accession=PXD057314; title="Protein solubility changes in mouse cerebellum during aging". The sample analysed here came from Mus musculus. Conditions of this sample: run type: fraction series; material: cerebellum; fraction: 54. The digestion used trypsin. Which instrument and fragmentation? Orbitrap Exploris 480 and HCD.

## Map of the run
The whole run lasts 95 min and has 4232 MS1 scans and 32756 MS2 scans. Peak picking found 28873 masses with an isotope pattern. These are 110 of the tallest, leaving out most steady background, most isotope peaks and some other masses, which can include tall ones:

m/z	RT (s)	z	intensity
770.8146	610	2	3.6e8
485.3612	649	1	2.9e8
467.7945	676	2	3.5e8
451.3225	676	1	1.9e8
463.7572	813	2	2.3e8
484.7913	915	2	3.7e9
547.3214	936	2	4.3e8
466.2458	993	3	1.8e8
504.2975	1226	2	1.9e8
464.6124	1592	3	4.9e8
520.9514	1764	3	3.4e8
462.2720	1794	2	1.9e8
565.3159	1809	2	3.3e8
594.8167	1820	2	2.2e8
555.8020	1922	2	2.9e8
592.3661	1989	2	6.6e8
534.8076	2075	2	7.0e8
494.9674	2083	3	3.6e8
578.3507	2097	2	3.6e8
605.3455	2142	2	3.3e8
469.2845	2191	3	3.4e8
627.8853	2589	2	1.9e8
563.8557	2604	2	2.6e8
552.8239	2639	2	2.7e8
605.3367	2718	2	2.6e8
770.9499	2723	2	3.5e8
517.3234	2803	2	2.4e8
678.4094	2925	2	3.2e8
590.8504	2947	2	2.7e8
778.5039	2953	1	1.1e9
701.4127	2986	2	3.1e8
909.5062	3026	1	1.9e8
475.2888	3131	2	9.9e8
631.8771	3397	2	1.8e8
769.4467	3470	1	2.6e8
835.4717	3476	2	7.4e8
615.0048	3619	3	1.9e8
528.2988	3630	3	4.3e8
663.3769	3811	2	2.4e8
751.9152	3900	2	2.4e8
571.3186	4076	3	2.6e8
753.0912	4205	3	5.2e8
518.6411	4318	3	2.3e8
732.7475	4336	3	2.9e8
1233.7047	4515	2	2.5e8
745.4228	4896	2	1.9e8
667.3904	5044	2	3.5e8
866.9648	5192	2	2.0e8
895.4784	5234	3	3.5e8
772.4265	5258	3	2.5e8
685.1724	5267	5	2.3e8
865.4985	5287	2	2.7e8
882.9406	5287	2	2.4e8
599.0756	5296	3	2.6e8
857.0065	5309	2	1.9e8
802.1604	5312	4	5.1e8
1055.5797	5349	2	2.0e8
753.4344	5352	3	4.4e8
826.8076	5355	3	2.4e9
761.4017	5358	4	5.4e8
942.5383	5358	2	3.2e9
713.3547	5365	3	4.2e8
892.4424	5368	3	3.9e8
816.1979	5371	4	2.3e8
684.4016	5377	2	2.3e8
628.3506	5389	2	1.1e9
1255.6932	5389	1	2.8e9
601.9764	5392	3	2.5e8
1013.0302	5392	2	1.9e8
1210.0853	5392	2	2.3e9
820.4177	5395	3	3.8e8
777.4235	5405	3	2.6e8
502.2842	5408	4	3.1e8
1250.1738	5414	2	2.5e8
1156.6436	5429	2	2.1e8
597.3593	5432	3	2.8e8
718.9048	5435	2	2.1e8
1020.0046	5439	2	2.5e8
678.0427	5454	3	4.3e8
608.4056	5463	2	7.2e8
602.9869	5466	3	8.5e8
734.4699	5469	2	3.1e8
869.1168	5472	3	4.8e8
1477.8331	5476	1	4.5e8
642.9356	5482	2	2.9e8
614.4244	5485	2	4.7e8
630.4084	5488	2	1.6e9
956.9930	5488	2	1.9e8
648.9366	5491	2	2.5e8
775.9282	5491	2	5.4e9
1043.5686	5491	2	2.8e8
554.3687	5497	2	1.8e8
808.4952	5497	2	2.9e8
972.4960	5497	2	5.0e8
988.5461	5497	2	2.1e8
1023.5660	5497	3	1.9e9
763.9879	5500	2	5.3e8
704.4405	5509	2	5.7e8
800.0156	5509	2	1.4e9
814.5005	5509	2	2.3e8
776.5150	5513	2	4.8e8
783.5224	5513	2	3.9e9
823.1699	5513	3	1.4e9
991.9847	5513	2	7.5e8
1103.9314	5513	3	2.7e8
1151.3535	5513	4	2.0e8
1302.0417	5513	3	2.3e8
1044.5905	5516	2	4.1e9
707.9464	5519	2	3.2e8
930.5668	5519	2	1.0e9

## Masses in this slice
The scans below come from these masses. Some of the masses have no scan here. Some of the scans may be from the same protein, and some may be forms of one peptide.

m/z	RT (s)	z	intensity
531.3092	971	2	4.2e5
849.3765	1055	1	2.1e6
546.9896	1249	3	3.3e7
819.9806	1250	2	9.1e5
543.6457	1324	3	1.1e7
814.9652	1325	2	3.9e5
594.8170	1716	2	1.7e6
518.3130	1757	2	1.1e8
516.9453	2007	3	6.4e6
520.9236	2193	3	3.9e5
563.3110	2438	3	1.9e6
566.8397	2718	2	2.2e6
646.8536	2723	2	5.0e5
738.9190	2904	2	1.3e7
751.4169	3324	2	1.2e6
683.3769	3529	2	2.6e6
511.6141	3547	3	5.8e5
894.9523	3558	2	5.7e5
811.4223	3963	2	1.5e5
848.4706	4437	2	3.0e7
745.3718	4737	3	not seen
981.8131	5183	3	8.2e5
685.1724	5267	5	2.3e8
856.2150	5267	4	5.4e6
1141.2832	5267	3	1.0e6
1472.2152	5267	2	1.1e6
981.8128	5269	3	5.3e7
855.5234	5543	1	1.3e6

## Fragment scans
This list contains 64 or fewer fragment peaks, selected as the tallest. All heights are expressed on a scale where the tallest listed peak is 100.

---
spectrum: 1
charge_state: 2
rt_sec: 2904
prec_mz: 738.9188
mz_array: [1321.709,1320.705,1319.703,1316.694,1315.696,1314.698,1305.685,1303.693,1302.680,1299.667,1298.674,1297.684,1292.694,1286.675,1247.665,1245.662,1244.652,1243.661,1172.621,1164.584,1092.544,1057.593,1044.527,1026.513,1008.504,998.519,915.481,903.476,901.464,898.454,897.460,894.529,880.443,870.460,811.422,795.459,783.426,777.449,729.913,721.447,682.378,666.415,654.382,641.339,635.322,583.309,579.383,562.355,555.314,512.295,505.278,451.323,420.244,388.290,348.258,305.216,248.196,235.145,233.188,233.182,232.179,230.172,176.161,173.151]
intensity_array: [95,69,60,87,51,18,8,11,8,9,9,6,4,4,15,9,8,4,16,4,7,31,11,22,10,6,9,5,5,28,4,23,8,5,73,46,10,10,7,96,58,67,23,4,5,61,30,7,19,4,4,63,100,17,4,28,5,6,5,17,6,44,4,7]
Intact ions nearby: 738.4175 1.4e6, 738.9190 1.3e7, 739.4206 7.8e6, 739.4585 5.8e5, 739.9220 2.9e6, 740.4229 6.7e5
Suggested sequence: [+304.2071]-DYVESQK[+304.2071] (prob. 0.99)
Protein: Ras-related protein Rab-37 (Rab37, Q9JKM7)
Peak labels: whole tag at 305.22, b1 at 420.24, y1 at 451.32, a2 at 555.31, y2-NH3 at 562.36, y2 at 579.38, b2 at 583.31, a3 at 654.38, y3 at 666.42, b3 at 682.38, prec-H2O++ at 729.91, y4-H2O at 777.45, a4 at 783.43, y4 at 795.46, b4 at 811.42, a5 at 870.46, b5-H2O at 880.44, y5 at 894.53, b5 at 898.45, a6 at 998.52, b6-H2O at 1008.50, b6 at 1026.51, y6 at 1057.59

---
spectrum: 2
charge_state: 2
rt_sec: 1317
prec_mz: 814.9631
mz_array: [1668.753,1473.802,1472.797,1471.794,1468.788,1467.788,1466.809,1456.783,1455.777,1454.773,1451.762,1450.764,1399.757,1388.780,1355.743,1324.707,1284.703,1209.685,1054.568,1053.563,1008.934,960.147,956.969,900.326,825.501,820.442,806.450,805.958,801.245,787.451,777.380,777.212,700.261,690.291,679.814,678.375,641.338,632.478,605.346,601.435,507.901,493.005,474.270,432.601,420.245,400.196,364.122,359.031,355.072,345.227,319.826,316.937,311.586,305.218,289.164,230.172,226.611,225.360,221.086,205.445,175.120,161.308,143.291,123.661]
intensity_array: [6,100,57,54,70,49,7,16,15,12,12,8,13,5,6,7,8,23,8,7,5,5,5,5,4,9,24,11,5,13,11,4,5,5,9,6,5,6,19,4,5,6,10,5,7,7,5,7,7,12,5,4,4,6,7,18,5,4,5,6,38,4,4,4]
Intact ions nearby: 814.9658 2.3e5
Suggested sequence: [+304.2071]-DK[+304.2071]SSEEAVR (prob. 0.99)
Protein: Tubulin polymerization-promoting protein (Tppp, Q7TQD2)
Peak labels: y1 at 175.12, whole tag at 305.22, y3 at 345.23, b1 at 420.25, y4 at 474.27, y8++ at 605.35, b7++ at 678.38, y7 at 777.38, prec-H2O++ at 805.96, prec-NH3++ at 806.45, y8 at 1209.69, b6 at 1284.70, b7 at 1355.74

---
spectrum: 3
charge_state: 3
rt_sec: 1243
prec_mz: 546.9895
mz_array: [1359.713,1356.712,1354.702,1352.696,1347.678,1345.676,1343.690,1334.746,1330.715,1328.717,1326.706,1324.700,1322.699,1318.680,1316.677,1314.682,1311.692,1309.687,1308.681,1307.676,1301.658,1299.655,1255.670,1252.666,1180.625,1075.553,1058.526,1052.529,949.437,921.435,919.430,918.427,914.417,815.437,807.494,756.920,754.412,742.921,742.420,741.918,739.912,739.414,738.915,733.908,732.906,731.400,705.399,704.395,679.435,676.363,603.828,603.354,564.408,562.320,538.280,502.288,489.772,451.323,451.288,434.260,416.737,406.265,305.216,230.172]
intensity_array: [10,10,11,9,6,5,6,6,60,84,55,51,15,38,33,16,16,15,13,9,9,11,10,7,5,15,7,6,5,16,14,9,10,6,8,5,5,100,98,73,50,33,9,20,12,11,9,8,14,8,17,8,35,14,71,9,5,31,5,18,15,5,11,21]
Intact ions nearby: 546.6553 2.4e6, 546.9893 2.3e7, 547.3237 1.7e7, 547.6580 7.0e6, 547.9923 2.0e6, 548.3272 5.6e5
Suggested sequence: [+304.2071]-EQNRQDIK[+304.2071] (prob. 0.99)
Protein: Beta-adducin (Add2, Q9QYB8)
Peak labels: whole tag at 305.22, a1 at 406.27, b4++ at 416.74, b1 at 434.26, y1 at 451.32, b6++ at 538.28, b2 at 562.32, y2 at 564.41, y7++ at 603.35, b3 at 676.36, y3 at 679.44, y4 at 807.49, b4-NH3 at 815.44, b6-NH3 at 1058.53, b6 at 1075.55

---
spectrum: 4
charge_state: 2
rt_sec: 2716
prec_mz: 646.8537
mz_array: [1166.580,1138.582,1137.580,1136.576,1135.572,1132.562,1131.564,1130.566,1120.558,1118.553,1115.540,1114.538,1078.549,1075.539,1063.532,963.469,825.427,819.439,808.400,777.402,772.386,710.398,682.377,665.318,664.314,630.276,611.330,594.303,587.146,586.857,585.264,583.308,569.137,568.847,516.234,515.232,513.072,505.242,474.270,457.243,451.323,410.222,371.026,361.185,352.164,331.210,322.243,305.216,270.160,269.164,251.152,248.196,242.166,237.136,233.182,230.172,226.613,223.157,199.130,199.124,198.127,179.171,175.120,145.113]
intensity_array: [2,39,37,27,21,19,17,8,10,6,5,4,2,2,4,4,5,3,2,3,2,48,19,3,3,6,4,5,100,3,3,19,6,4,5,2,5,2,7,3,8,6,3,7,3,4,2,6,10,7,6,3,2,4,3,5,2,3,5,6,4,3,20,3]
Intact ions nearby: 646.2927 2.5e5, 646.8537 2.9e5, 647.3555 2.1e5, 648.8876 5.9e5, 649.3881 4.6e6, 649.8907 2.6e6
Suggested sequence: [+304.2071]-YDVHLGER (prob. 0.99)
Protein: Triacylglycerol hydrolase DDHD2 (Ddhd2, Q80Y98)
Peak labels: y1 at 175.12, whole tag at 305.22, internal DVH at 352.16, y3 at 361.19, b4++ at 410.22, y4-NH3 at 457.24, y4 at 474.27, b2 at 583.31, y5-NH3 at 594.30, y5 at 611.33, b3 at 682.38, y6 at 710.40, y7-NH3 at 808.40, b4 at 819.44, y7 at 825.43

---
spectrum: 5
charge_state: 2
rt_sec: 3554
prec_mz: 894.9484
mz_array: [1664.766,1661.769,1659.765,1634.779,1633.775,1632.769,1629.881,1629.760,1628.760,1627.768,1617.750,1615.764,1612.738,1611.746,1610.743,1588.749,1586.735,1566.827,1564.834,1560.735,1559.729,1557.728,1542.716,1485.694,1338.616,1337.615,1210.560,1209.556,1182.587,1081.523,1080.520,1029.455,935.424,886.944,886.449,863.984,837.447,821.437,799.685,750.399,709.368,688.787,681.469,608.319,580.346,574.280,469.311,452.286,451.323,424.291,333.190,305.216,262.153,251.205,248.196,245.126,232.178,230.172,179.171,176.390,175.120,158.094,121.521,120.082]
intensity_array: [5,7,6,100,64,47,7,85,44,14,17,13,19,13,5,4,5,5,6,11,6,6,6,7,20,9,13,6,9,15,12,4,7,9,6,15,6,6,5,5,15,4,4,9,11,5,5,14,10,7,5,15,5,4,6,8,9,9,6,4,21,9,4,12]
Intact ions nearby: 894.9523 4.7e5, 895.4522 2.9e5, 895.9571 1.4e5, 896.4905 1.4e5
Suggested sequence: [+304.2071]-FQEQNETFQASR (prob. 0.99)
Protein: Golgin subfamily A member 1 (Golga1, Q9CW79)
Peak labels: Imm-F at 120.08, y1-NH3 at 158.09, y1 at 175.12, y2-NH3 at 245.13, y2 at 262.15, whole tag at 305.22, y3 at 333.19, a1 at 424.29, b1 at 452.29, b2 at 580.35, y5 at 608.32, y6 at 709.37, b4 at 837.45, y8-NH3 at 935.42, y10 at 1209.56, y11 at 1337.62

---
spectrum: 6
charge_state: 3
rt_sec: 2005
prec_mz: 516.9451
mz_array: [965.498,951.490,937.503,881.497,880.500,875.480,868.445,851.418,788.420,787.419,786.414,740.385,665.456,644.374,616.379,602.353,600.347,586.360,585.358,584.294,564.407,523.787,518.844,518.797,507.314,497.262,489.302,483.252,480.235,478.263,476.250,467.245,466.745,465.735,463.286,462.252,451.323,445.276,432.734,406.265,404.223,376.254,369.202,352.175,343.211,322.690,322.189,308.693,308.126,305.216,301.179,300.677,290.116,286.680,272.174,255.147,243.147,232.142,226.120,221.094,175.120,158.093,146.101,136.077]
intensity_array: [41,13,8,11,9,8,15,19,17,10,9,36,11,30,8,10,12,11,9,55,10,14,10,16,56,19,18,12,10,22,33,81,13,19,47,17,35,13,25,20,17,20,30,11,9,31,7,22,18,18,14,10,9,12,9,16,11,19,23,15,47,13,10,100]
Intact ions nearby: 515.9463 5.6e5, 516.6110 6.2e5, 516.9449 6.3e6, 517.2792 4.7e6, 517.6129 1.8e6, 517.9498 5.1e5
Suggested sequence: [+304.2071]-ASHYSDQLAPR (prob. 0.99)
Protein: Protein transport protein Sec16A (Sec16a, E9QAT4)
Peak labels: Imm-Y at 136.08, y1-NH3 at 158.09, y1 at 175.12, y2-NH3 at 255.15, y2 at 272.17, b3++ at 300.68, whole tag at 305.22, y3 at 343.21, b1 at 376.25, b2-H2O at 445.28, b2 at 463.29, b3 at 600.35, y7 at 786.41

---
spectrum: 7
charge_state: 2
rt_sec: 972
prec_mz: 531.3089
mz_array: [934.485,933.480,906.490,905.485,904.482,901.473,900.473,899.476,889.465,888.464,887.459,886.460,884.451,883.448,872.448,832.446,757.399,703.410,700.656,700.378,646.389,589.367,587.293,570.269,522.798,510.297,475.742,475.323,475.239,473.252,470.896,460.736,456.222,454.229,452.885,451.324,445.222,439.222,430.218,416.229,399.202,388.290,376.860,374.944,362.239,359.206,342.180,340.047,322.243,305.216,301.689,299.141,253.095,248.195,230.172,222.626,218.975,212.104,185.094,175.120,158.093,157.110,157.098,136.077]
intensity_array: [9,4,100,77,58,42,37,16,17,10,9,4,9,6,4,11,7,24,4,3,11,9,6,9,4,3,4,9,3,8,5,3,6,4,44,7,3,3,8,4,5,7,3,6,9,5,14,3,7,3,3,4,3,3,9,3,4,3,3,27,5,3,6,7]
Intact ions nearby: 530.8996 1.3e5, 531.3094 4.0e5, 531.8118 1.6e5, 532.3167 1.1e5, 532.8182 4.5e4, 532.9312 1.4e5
Suggested sequence: [+304.2071]-GINGGPSR (prob. 0.99)
Protein: Ataxin-2-like protein (Atxn2l, Q7TQH0)
Peak labels: y1-H2O at 157.11, y1-NH3 at 158.09, y1 at 175.12, internal GGP at 212.10, whole tag at 305.22, y3-NH3 at 342.18, y3 at 359.21, b1 at 362.24, y4-NH3 at 399.20, y4 at 416.23, y5-NH3 at 456.22, y5 at 473.25, b2 at 475.32, prec-NH3++ at 522.80, y6-NH3 at 570.27, y6 at 587.29, b3 at 589.37, b4 at 646.39, y7 at 700.38, b5 at 703.41

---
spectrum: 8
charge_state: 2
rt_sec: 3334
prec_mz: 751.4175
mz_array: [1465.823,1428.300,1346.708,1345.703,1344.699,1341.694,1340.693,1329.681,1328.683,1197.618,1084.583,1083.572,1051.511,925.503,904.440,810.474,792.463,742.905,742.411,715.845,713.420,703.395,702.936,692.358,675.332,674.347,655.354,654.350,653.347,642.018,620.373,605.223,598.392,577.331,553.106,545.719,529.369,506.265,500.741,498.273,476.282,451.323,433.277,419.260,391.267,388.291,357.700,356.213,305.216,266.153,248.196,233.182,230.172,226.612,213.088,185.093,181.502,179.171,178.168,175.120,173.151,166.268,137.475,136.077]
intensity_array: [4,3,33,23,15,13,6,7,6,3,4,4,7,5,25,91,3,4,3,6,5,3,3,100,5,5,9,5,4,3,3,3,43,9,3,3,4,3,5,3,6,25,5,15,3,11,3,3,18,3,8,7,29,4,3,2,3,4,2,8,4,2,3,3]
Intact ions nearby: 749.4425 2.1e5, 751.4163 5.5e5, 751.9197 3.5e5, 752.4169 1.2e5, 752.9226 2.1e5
Suggested sequence: [+304.2071]-NGTDPDFK[+304.2071] (prob. 0.99)
Protein: Protein diaphanous homolog 1 (Diaph1, O08808)
Peak labels: internal DP-CO at 185.09, internal DP at 213.09, whole tag at 305.22, a1 at 391.27, b1 at 419.26, y1 at 451.32, b2 at 476.28, b3 at 577.33, y2 at 598.39, b4-H2O at 674.35, b4-NH3 at 675.33, b4 at 692.36, y3 at 713.42, prec-H2O++ at 742.41, prec-NH3++ at 742.91, y4-H2O at 792.46, y4 at 810.47, b6 at 904.44, y5 at 925.50, b7 at 1051.51, y7 at 1083.57, y7 isotope at 1084.58

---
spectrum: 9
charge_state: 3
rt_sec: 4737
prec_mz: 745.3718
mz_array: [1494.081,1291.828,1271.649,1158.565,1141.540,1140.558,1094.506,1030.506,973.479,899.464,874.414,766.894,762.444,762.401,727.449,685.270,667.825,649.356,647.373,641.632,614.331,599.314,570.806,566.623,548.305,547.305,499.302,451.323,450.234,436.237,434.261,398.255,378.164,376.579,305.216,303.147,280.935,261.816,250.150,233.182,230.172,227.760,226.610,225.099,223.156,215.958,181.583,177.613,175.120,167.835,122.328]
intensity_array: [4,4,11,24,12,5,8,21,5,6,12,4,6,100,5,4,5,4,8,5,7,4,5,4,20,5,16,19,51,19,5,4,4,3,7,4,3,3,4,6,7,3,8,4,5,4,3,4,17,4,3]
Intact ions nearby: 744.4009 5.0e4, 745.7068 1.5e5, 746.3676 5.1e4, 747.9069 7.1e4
Suggested sequence: [+304.2071]-ENVDHIQGVM[+15.9949]EDMQLR (prob. 0.95)
Protein: SEC14 domain and spectrin repeat-containing protein 1 (Sestd1, Q80UK0)
Peak labels: y1 at 175.12, whole tag at 305.22, y3-H2O at 398.26, b1 at 434.26, internal HIQG at 436.24, b5++ at 450.23, y4 at 547.31, b2 at 548.31, b7++ at 570.81, b8++ at 599.31, b3 at 647.37, b4 at 762.40, y7-CH4SO at 874.41, b5 at 899.46, y8-CH4SO at 973.48, b15++ at 1030.51, y9 at 1094.51, y10-CH4SO at 1158.57, y11-CH4SO at 1271.65

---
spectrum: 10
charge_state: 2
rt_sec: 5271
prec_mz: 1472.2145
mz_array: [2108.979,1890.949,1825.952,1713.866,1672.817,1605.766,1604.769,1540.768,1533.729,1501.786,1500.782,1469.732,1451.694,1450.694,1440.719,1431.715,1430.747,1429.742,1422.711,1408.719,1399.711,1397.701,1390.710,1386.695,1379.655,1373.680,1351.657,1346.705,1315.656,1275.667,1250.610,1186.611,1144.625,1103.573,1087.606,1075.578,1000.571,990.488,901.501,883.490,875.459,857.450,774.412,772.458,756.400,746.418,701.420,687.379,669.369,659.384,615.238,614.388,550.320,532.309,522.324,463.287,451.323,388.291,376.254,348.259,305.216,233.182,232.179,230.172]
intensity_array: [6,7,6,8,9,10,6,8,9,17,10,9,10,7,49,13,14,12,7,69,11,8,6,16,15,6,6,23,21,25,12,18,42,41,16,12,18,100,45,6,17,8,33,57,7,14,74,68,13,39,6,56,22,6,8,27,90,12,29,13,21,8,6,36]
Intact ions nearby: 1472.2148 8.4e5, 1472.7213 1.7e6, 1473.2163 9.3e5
Suggested sequence: [+304.2071]-ASSHSTDLM[+15.9949]EAM[+15.9949]AMGSVEASYK[+304.2071] (prob. 0.99)
Protein: Isoform M1 of Pyruvate kinase PKM (Pkm, P52480-2)
Peak labels: whole tag at 305.22, a1 at 348.26, b1 at 376.25, y1 at 451.32, b2 at 463.29, a3 at 522.32, b3-H2O at 532.31, b3 at 550.32, y2 at 614.39, a4 at 659.38, b4-H2O at 669.37, b4 at 687.38, y3 at 701.42, a5 at 746.42, b5-H2O at 756.40, y4 at 772.46, b5 at 774.41, b6-H2O at 857.45, b6 at 875.46, y5-H2O at 883.49, y5 at 901.50, b7 at 990.49, y6 at 1000.57, a8 at 1075.58, y7 at 1087.61, b8 at 1103.57, y8 at 1144.63, b9-CH4SO at 1186.61, b9 at 1250.61, y9 at 1275.67, b10-CH4SO at 1315.66, y10 at 1346.71, a10 at 1351.66, b10 at 1379.66, b11-CH4SO at 1386.70, y11-CH4SO at 1429.74, y11-CH4SO isotope at 1430.75, b11 at 1450.69, b11 isotope at 1451.69, y12-CH4SO at 1500.78, y12-CH4SO isotope at 1501.79, b12-CH4SO at 1533.73, b13-CH4SO at 1604.77, b13-CH4SO isotope at 1605.77

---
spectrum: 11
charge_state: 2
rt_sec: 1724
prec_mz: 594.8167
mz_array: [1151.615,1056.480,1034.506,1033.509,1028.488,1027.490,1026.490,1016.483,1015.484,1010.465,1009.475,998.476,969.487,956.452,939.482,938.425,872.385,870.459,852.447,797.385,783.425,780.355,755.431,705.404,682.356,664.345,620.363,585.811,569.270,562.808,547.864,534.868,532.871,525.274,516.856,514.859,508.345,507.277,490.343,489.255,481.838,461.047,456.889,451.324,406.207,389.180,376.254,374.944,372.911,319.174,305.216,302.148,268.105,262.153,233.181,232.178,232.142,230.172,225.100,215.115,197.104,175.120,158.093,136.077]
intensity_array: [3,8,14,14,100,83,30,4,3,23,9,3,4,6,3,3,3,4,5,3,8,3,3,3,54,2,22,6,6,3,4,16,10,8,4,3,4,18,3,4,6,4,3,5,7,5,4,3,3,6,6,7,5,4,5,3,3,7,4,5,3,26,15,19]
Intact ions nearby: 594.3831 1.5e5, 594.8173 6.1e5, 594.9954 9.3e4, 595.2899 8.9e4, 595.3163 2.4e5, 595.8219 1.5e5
Suggested sequence: [+304.2071]-SDLYSSGR (prob. 0.99)
Protein: RNA-binding motif protein, X chromosome (Rbmx, Q9WV02) (or a close relative)
Peak labels: Imm-Y at 136.08, y1-NH3 at 158.09, y1 at 175.12, y2-NH3 at 215.12, y2 at 232.14, y3-NH3 at 302.15, whole tag at 305.22, y3 at 319.17, y4-NH3 at 389.18, y4 at 406.21, b2 at 507.28, y5 at 569.27, prec-H2O++ at 585.81, b3 at 620.36, y6-H2O at 664.35, y6 at 682.36, a4 at 755.43, y7-NH3 at 780.36, b4 at 783.43, y7 at 797.39, b5-H2O at 852.45, b5 at 870.46, b6-H2O at 939.48

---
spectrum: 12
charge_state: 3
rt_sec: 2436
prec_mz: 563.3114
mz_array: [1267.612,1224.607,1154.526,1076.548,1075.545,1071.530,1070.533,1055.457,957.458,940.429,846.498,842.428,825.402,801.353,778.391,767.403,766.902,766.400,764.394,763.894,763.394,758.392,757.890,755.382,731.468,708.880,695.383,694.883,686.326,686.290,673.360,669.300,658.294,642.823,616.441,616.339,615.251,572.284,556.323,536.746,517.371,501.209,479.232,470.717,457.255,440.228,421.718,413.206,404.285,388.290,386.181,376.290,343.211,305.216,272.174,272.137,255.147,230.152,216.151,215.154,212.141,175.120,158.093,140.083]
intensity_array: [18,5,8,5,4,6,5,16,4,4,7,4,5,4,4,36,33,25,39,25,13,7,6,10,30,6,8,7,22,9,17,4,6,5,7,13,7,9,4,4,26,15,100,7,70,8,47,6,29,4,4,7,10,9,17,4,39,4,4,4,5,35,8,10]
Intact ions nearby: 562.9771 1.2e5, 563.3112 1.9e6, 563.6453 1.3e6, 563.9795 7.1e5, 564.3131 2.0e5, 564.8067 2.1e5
Suggested sequence: [+304.2071]-VLVDDRNDNAPR (prob. 0.99)
Protein: Protocadherin gamma B7 (Pcdhgb7, Q91XX3)
Peak labels: y1-NH3 at 158.09, y1 at 175.12, y2-NH3 at 255.15, internal DR at 272.14, y2 at 272.17, whole tag at 305.22, y3 at 343.21, a1 at 376.29, internal DRN at 386.18, b1 at 404.29, y7-NH3++ at 413.21, y7++ at 421.72, y4-NH3 at 440.23, y4 at 457.26, y8-NH3++ at 470.72, y8++ at 479.23, internal DDRN at 501.21, b2 at 517.37, y9++ at 536.75, y5 at 572.28, b8++ at 616.34, b3 at 616.44, y11++ at 642.82, y6-NH3 at 669.30, b9++ at 673.36, y6 at 686.33, b10++ at 708.88, b4 at 731.47, y7-NH3 at 825.40, y7 at 842.43, b5 at 846.50, y8-NH3 at 940.43, y8 at 957.46, y9-NH3 at 1055.46, y10-NH3 at 1154.53, y11-NH3 at 1267.61

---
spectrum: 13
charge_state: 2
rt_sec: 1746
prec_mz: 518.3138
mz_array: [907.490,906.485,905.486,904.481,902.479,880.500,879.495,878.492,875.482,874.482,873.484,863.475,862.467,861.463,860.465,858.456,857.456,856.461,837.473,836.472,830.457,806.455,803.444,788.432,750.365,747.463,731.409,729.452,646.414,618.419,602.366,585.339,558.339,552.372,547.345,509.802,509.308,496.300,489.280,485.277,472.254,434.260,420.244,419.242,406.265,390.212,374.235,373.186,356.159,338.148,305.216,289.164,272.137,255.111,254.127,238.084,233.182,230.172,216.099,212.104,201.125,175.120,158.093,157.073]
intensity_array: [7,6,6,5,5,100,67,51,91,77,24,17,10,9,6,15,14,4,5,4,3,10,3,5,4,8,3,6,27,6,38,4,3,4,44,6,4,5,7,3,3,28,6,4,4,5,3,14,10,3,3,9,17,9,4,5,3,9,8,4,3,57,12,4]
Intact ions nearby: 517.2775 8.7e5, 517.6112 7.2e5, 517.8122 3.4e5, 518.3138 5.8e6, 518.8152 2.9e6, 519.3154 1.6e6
Suggested sequence: no reliable match

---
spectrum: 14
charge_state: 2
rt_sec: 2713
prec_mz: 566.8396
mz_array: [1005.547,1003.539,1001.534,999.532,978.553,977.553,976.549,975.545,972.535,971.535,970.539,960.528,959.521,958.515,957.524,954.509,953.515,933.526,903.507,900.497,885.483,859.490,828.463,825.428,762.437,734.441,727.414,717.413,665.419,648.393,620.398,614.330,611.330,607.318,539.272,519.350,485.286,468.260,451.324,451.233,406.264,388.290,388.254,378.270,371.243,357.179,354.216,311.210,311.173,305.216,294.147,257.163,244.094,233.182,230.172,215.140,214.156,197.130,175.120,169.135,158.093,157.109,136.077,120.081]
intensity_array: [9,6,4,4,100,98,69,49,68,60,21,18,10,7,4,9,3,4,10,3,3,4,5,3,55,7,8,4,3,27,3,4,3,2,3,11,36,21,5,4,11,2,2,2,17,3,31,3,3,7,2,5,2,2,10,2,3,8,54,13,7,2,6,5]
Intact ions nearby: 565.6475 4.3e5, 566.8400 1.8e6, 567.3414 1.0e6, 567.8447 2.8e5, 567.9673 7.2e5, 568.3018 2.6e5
Suggested sequence: [+304.2071]-TLENPVR (prob. 0.99)
Protein: Protein transport protein Sec16A (Sec16a, E9QAT4)
Peak labels: y1-H2O at 157.11, y1-NH3 at 158.09, y1 at 175.12, y2-NH3 at 257.16, whole tag at 305.22, internal NPV at 311.17, y3-NH3 at 354.22, internal LEN at 357.18, y3 at 371.24, a1 at 378.27, b1 at 406.26, y4-NH3 at 468.26, y4 at 485.29, b2 at 519.35, y5 at 614.33, a3 at 620.40, b3 at 648.39, y6 at 727.41, a4 at 734.44, b4 at 762.44, b5 at 859.49

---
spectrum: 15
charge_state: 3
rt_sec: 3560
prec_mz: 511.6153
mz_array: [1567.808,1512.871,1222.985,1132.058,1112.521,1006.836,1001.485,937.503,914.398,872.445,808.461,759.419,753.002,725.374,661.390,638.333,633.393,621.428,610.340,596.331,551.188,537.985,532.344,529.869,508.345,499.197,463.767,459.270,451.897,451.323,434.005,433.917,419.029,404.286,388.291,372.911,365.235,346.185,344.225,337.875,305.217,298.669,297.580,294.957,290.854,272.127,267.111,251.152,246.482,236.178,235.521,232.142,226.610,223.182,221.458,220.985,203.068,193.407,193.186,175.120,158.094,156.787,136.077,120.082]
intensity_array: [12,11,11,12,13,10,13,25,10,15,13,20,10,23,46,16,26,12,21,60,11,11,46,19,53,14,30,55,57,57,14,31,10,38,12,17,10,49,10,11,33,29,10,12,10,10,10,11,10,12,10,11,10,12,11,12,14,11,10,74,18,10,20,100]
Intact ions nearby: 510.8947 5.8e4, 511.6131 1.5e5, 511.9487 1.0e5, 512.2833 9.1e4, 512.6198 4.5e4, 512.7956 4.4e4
Suggested sequence: [+304.2071]-VQEFEHINGR (prob. 0.99)
Protein: Chromodomain helicase DNA binding protein 3 (Chd3, B1AR17)
Peak labels: Imm-F at 120.08, y1-NH3 at 158.09, y1 at 175.12, y2 at 232.14, internal HI at 251.15, internal EH at 267.11, y5++ at 298.67, whole tag at 305.22, y3 at 346.19, b1 at 404.29, y4 at 459.27, b2 at 532.34, y5 at 596.33, a3 at 633.39, b3 at 661.39, y6 at 725.37, b4 at 808.46, y7 at 872.45, b5 at 937.50, y8 at 1001.49, y9-NH3 at 1112.52

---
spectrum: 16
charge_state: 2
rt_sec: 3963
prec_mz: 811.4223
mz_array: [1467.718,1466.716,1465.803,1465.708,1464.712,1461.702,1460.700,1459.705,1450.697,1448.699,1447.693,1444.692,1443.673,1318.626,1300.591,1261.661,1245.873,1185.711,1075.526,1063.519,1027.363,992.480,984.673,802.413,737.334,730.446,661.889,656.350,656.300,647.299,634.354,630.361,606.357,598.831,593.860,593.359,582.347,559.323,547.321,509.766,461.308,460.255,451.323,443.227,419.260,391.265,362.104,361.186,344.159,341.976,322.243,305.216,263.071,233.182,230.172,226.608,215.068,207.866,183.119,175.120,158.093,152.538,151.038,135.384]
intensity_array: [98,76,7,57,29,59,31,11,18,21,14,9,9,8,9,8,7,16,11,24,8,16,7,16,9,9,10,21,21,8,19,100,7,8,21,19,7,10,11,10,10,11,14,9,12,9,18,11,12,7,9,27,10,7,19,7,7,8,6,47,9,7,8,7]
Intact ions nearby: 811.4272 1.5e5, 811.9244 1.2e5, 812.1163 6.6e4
Suggested sequence: [+304.2071]-NQSWGDAVVGER (prob. 0.99)
Protein: Protein transport protein Sec16A (Sec16a, E9QAT4)
Peak labels: y1-NH3 at 158.09, y1 at 175.12, whole tag at 305.22, y3-NH3 at 344.16, y3 at 361.19, a1 at 391.27, b1 at 419.26, y4-NH3 at 443.23, y4 at 460.26, b2 at 547.32, y5 at 559.32, a3 at 606.36, y6 at 630.36, b3 at 634.35, y8 at 802.41, b6 at 992.48, b7 at 1063.52, y10 at 1075.53, b9 at 1261.66

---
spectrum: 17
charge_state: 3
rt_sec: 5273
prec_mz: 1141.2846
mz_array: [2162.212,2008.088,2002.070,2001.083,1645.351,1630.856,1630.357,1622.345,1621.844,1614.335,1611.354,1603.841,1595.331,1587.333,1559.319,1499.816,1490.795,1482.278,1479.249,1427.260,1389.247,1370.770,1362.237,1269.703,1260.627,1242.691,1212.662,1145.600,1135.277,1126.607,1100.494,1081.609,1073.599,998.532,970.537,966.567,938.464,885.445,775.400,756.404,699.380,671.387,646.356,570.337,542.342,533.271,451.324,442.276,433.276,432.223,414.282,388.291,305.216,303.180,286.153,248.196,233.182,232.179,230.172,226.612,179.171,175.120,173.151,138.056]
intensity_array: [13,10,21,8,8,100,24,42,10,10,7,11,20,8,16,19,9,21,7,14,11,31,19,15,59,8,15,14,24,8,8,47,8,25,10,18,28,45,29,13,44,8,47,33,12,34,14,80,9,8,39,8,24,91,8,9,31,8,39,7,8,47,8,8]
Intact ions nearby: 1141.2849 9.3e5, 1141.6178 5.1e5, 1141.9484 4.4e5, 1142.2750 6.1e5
Suggested sequence: [+304.2071]-HQEGEIFDTEK[+304.2071]EK[+304.2071]YEITEQR (prob. 0.99)
Protein: Large ribosomal subunit protein eL6 (Rpl6, P47911)
Peak labels: y1 at 175.12, y2-NH3 at 286.15, y2 at 303.18, whole tag at 305.22, a1 at 414.28, y3 at 432.22, b1 at 442.28, y4 at 533.27, a2 at 542.34, b2 at 570.34, y5 at 646.36, a3 at 671.39, b3 at 699.38, b4 at 756.40, y6 at 775.40, b5 at 885.45, y7 at 938.46, y10++ at 966.57, a6 at 970.54, b6 at 998.53, y12++ at 1081.61, prec-H2O+++ at 1135.28, b7 at 1145.60, y14++ at 1212.66, b13++ at 1242.69, b8 at 1260.63, y17++ at 1362.24, y8 at 1370.77, y19-NH3++ at 1482.28, y19++ at 1490.80, y9 at 1499.82, y12 at 2162.21

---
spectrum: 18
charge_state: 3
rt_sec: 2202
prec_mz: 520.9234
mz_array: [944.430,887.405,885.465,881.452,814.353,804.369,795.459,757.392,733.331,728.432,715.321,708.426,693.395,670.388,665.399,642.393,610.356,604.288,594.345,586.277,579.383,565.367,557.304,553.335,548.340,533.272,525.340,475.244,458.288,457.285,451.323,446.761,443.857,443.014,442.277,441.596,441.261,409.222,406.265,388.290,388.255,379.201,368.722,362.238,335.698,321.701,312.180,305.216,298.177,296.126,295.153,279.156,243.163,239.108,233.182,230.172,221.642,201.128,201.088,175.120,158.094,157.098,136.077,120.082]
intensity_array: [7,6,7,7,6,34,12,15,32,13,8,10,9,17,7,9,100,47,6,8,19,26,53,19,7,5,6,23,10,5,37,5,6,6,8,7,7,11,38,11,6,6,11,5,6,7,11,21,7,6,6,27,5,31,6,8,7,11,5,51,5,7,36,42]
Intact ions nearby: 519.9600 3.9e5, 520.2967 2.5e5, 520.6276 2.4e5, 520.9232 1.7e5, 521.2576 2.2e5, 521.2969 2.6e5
Suggested sequence: [+304.2071]-TFGM[+15.9949]AEEYHR (prob. 0.99)
Protein: Nuclear pore complex protein Nup93 (Nup93, Q8BJ71)
Peak labels: Imm-F at 120.08, Imm-Y at 136.08, y1-NH3 at 158.09, y1 at 175.12, internal AE at 201.09, y2-NH3 at 295.15, whole tag at 305.22, y2 at 312.18, b1 at 406.27, y3 at 475.24, a2 at 525.34, b2 at 553.34, y4-H2O at 586.28, y4 at 604.29, b3 at 610.36, b4-CH4SO at 693.40, y5-H2O at 715.32, y5 at 733.33, b4 at 757.39, y6 at 804.37, y7-CH4SO at 887.41, y8-CH4SO at 944.43

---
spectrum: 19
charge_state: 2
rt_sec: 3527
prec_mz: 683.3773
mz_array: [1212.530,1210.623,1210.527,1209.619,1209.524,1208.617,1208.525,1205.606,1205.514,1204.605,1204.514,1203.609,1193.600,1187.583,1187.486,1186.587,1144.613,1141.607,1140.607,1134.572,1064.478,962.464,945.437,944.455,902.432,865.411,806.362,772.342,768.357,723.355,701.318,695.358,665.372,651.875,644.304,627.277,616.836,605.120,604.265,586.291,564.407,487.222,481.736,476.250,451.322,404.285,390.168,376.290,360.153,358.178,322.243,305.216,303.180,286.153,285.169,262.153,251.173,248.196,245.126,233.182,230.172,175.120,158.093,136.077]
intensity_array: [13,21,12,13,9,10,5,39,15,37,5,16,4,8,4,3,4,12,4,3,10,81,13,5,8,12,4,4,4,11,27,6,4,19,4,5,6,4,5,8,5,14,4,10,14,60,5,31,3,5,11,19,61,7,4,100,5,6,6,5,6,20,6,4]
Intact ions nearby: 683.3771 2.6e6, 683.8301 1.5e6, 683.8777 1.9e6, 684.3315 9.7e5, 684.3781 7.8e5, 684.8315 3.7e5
Suggested sequence: [+304.2071]-VPPYEVDSR (prob. 0.99)
Protein: Basal cell adhesion molecule (Bcam, Q9R069)
Peak labels: Imm-Y at 136.08, y1-NH3 at 158.09, y1 at 175.12, y2-NH3 at 245.13, y2 at 262.15, whole tag at 305.22, internal PPY at 358.18, y3-NH3 at 360.15, a1 at 376.29, internal PYE at 390.17, b1 at 404.29, y4 at 476.25, y8++ at 481.74, internal PPYE at 487.22, internal PPYEV at 586.29, internal PYEVD at 604.27, internal PPYEVD at 701.32, y6 at 768.36, y7 at 865.41, y8-H2O at 944.46, y8-NH3 at 945.44, y8 at 962.46

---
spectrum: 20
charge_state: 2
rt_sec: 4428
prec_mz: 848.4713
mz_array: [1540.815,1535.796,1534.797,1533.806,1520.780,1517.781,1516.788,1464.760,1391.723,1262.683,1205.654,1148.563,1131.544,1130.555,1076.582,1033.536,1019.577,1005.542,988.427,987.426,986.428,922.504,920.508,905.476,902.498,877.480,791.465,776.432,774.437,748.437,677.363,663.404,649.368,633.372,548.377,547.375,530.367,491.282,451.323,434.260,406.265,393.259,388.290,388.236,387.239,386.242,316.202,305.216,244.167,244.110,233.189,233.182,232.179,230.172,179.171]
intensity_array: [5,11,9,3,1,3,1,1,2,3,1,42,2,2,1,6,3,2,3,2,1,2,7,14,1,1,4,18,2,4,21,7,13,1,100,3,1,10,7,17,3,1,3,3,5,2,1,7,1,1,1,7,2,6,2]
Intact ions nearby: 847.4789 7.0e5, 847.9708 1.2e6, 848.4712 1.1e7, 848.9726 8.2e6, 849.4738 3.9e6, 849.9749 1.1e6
Suggested sequence: [+304.2071]-EGWVEQDPK[+304.2071] (prob. 0.99)
Protein: Glycerol kinase (Gk, Q64516) (or a close relative)
Peak labels: internal GW at 244.11, whole tag at 305.22, a1 at 406.27, b1 at 434.26, y1 at 451.32, b2 at 491.28, y2-H2O at 530.37, y2 at 548.38, a3 at 649.37, y3 at 663.40, b3 at 677.36, a4 at 748.44, y4-NH3 at 774.44, b4 at 776.43, y4 at 791.47, a5 at 877.48, y5-H2O at 902.50, b5 at 905.48, y5 at 920.51, a6 at 1005.54, y6 at 1019.58, b6 at 1033.54, b7-H2O at 1130.56, b7-NH3 at 1131.54, b7 at 1148.56, y7 at 1205.65, y8 at 1262.68

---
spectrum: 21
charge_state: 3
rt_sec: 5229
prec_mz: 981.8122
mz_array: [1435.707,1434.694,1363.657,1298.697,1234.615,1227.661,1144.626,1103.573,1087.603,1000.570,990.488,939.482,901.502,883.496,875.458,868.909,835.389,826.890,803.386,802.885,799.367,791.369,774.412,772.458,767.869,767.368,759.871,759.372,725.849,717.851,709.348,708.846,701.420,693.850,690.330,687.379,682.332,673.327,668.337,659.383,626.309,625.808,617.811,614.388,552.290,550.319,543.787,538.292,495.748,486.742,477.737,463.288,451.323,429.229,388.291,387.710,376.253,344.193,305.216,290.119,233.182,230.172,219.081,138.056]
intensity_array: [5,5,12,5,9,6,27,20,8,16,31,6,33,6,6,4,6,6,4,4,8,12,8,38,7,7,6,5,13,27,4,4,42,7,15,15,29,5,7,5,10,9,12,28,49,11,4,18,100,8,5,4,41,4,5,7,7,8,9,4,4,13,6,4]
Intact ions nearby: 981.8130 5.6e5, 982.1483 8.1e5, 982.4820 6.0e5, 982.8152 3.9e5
Same neutral mass as scan 10, at another charge. A modification may sit on another residue here, which would move the fragments between the two sites. The peaks in common include that scan's y1, y2, y3, y4, y5, y6, y7 and y8.
Suggested sequence: [+304.2071]-ASSHSTDLMEAM[+15.9949]AM[+15.9949]GSVEASYK[+304.2071] (prob. 0.99)
Protein: Isoform M1 of Pyruvate kinase PKM (Pkm, P52480-2)
Peak labels: internal AM[+15.9949] at 219.08, internal AM[+15.9949]A at 290.12, whole tag at 305.22, b4++ at 344.19, b1 at 376.25, b5++ at 387.71, b6-H2O++ at 429.23, y1 at 451.32, b2 at 463.29, b7-H2O++ at 486.74, b7++ at 495.75, b3 at 550.32, b8++ at 552.29, y2 at 614.39, b9++ at 617.81, a4 at 659.38, b10-H2O++ at 673.33, b10++ at 682.33, b4 at 687.38, y3 at 701.42, b11-H2O++ at 708.85, b11-H2O++ isotope at 709.35, b11++ at 717.85, y4 at 772.46, b5 at 774.41, b12++ at 791.37, b13++ at 826.89, b6 at 875.46, y5-H2O at 883.50, y5 at 901.50, b7 at 990.49, y6 at 1000.57, y7 at 1087.60, b8 at 1103.57, y8 at 1144.63, y9-CH4SO at 1227.66, b9 at 1234.62, y10-CH4SO at 1298.70, b10 at 1363.66, b11 at 1434.69, b11 isotope at 1435.71

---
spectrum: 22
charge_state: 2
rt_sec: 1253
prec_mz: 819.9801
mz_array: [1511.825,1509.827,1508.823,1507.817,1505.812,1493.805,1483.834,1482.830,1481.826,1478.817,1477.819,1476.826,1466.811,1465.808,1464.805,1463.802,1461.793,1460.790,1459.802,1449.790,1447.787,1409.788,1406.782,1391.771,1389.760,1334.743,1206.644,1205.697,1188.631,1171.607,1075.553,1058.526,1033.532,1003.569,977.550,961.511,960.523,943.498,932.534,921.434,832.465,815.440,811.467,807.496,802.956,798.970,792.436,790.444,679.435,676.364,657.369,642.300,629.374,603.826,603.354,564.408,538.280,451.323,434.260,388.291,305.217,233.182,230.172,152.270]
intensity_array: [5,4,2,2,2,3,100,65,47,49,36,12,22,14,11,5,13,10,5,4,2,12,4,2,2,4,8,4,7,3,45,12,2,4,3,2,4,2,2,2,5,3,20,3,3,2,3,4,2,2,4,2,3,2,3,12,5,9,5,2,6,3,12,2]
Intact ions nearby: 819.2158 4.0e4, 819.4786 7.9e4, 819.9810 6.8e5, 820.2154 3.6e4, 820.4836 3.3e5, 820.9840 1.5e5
The same neutral mass as scan 3, at another charge and at about the same time. Recurring here: that scan's b3, b6, b6++, y1, y2, y3, y4 and y7++.
Suggested sequence: [+304.2071]-EQNRQDIK[+304.2071] (prob. 0.99)
Protein: Beta-adducin (Add2, Q9QYB8)
Peak labels: whole tag at 305.22, b1 at 434.26, y1 at 451.32, b6++ at 538.28, y2 at 564.41, y7++ at 603.35, b3 at 676.36, y3 at 679.44, y4 at 807.50, prec-NH3++ at 811.47, b4-NH3 at 815.44, b4 at 832.47, a5 at 932.53, b5-NH3 at 943.50, b5 at 960.52, b6-NH3 at 1058.53, b6 at 1075.55, b7-NH3 at 1171.61, b7 at 1188.63, y7 at 1205.70

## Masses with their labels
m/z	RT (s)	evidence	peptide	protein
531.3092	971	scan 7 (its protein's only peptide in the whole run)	[+304.2071]-GINGGPSR	Atxn2l (rests on one peptide)
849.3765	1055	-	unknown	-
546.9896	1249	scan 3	[+304.2071]-EQNRQDIK[+304.2071]	Add2
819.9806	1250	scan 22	[+304.2071]-EQNRQDIK[+304.2071]	Add2
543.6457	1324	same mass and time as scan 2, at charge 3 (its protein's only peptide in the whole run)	[+304.2071]-DK[+304.2071]SSEEAVR	Tppp (rests on one peptide)
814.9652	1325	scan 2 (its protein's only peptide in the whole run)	[+304.2071]-DK[+304.2071]SSEEAVR	Tppp (rests on one peptide)
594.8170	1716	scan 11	[+304.2071]-SDLYSSGR	Rbmx (or a close relative)
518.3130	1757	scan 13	unknown	-
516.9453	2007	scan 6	[+304.2071]-ASHYSDQLAPR	Sec16a
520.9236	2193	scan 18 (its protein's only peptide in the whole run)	[+304.2071]-TFGM[+15.9949]AEEYHR	Nup93 (rests on one peptide)
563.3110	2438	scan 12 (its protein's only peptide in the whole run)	[+304.2071]-VLVDDRNDNAPR	Pcdhgb7 (rests on one peptide)
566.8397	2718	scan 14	[+304.2071]-TLENPVR	Sec16a
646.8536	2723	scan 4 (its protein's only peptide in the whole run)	[+304.2071]-YDVHLGER	Ddhd2 (rests on one peptide)
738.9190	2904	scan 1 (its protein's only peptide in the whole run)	[+304.2071]-DYVESQK[+304.2071]	Rab37 (rests on one peptide)
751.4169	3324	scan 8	[+304.2071]-NGTDPDFK[+304.2071]	Diaph1
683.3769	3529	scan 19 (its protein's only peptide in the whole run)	[+304.2071]-VPPYEVDSR	Bcam (rests on one peptide)
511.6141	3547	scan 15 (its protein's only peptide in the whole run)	[+304.2071]-VQEFEHINGR	Chd3 (rests on one peptide)
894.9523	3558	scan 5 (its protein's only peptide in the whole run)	[+304.2071]-FQEQNETFQASR	Golga1 (rests on one peptide)
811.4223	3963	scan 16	[+304.2071]-NQSWGDAVVGER	Sec16a
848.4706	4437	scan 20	[+304.2071]-EGWVEQDPK[+304.2071]	Gk (or a close relative)
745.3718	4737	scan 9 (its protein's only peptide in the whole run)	[+304.2071]-ENVDHIQGVM[+15.9949]EDMQLR	Sestd1 (rests on one peptide)
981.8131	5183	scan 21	[+304.2071]-ASSHSTDLMEAM[+15.9949]AM[+15.9949]GSVEASYK[+304.2071]	Pkm
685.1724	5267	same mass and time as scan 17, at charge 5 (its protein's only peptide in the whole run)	[+304.2071]-HQEGEIFDTEK[+304.2071]EK[+304.2071]YEITEQR	Rpl6 (rests on one peptide)
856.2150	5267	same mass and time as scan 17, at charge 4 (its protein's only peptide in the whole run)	[+304.2071]-HQEGEIFDTEK[+304.2071]EK[+304.2071]YEITEQR	Rpl6 (rests on one peptide)
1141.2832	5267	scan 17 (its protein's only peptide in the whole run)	[+304.2071]-HQEGEIFDTEK[+304.2071]EK[+304.2071]YEITEQR	Rpl6 (rests on one peptide)
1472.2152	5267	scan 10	[+304.2071]-ASSHSTDLM[+15.9949]EAM[+15.9949]AMGSVEASYK[+304.2071]	Pkm
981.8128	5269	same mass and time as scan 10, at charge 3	[+304.2071]-ASSHSTDLM[+15.9949]EAM[+15.9949]AMGSVEASYK[+304.2071]	Pkm
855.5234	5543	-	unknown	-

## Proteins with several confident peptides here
- Scans 6, 14 and 16: 3 peptides of Protein transport protein Sec16A (Sec16a, E9QAT4). These scans cover residues 879-890, 1019-1025 and 1241-1251 of its 2357 residues.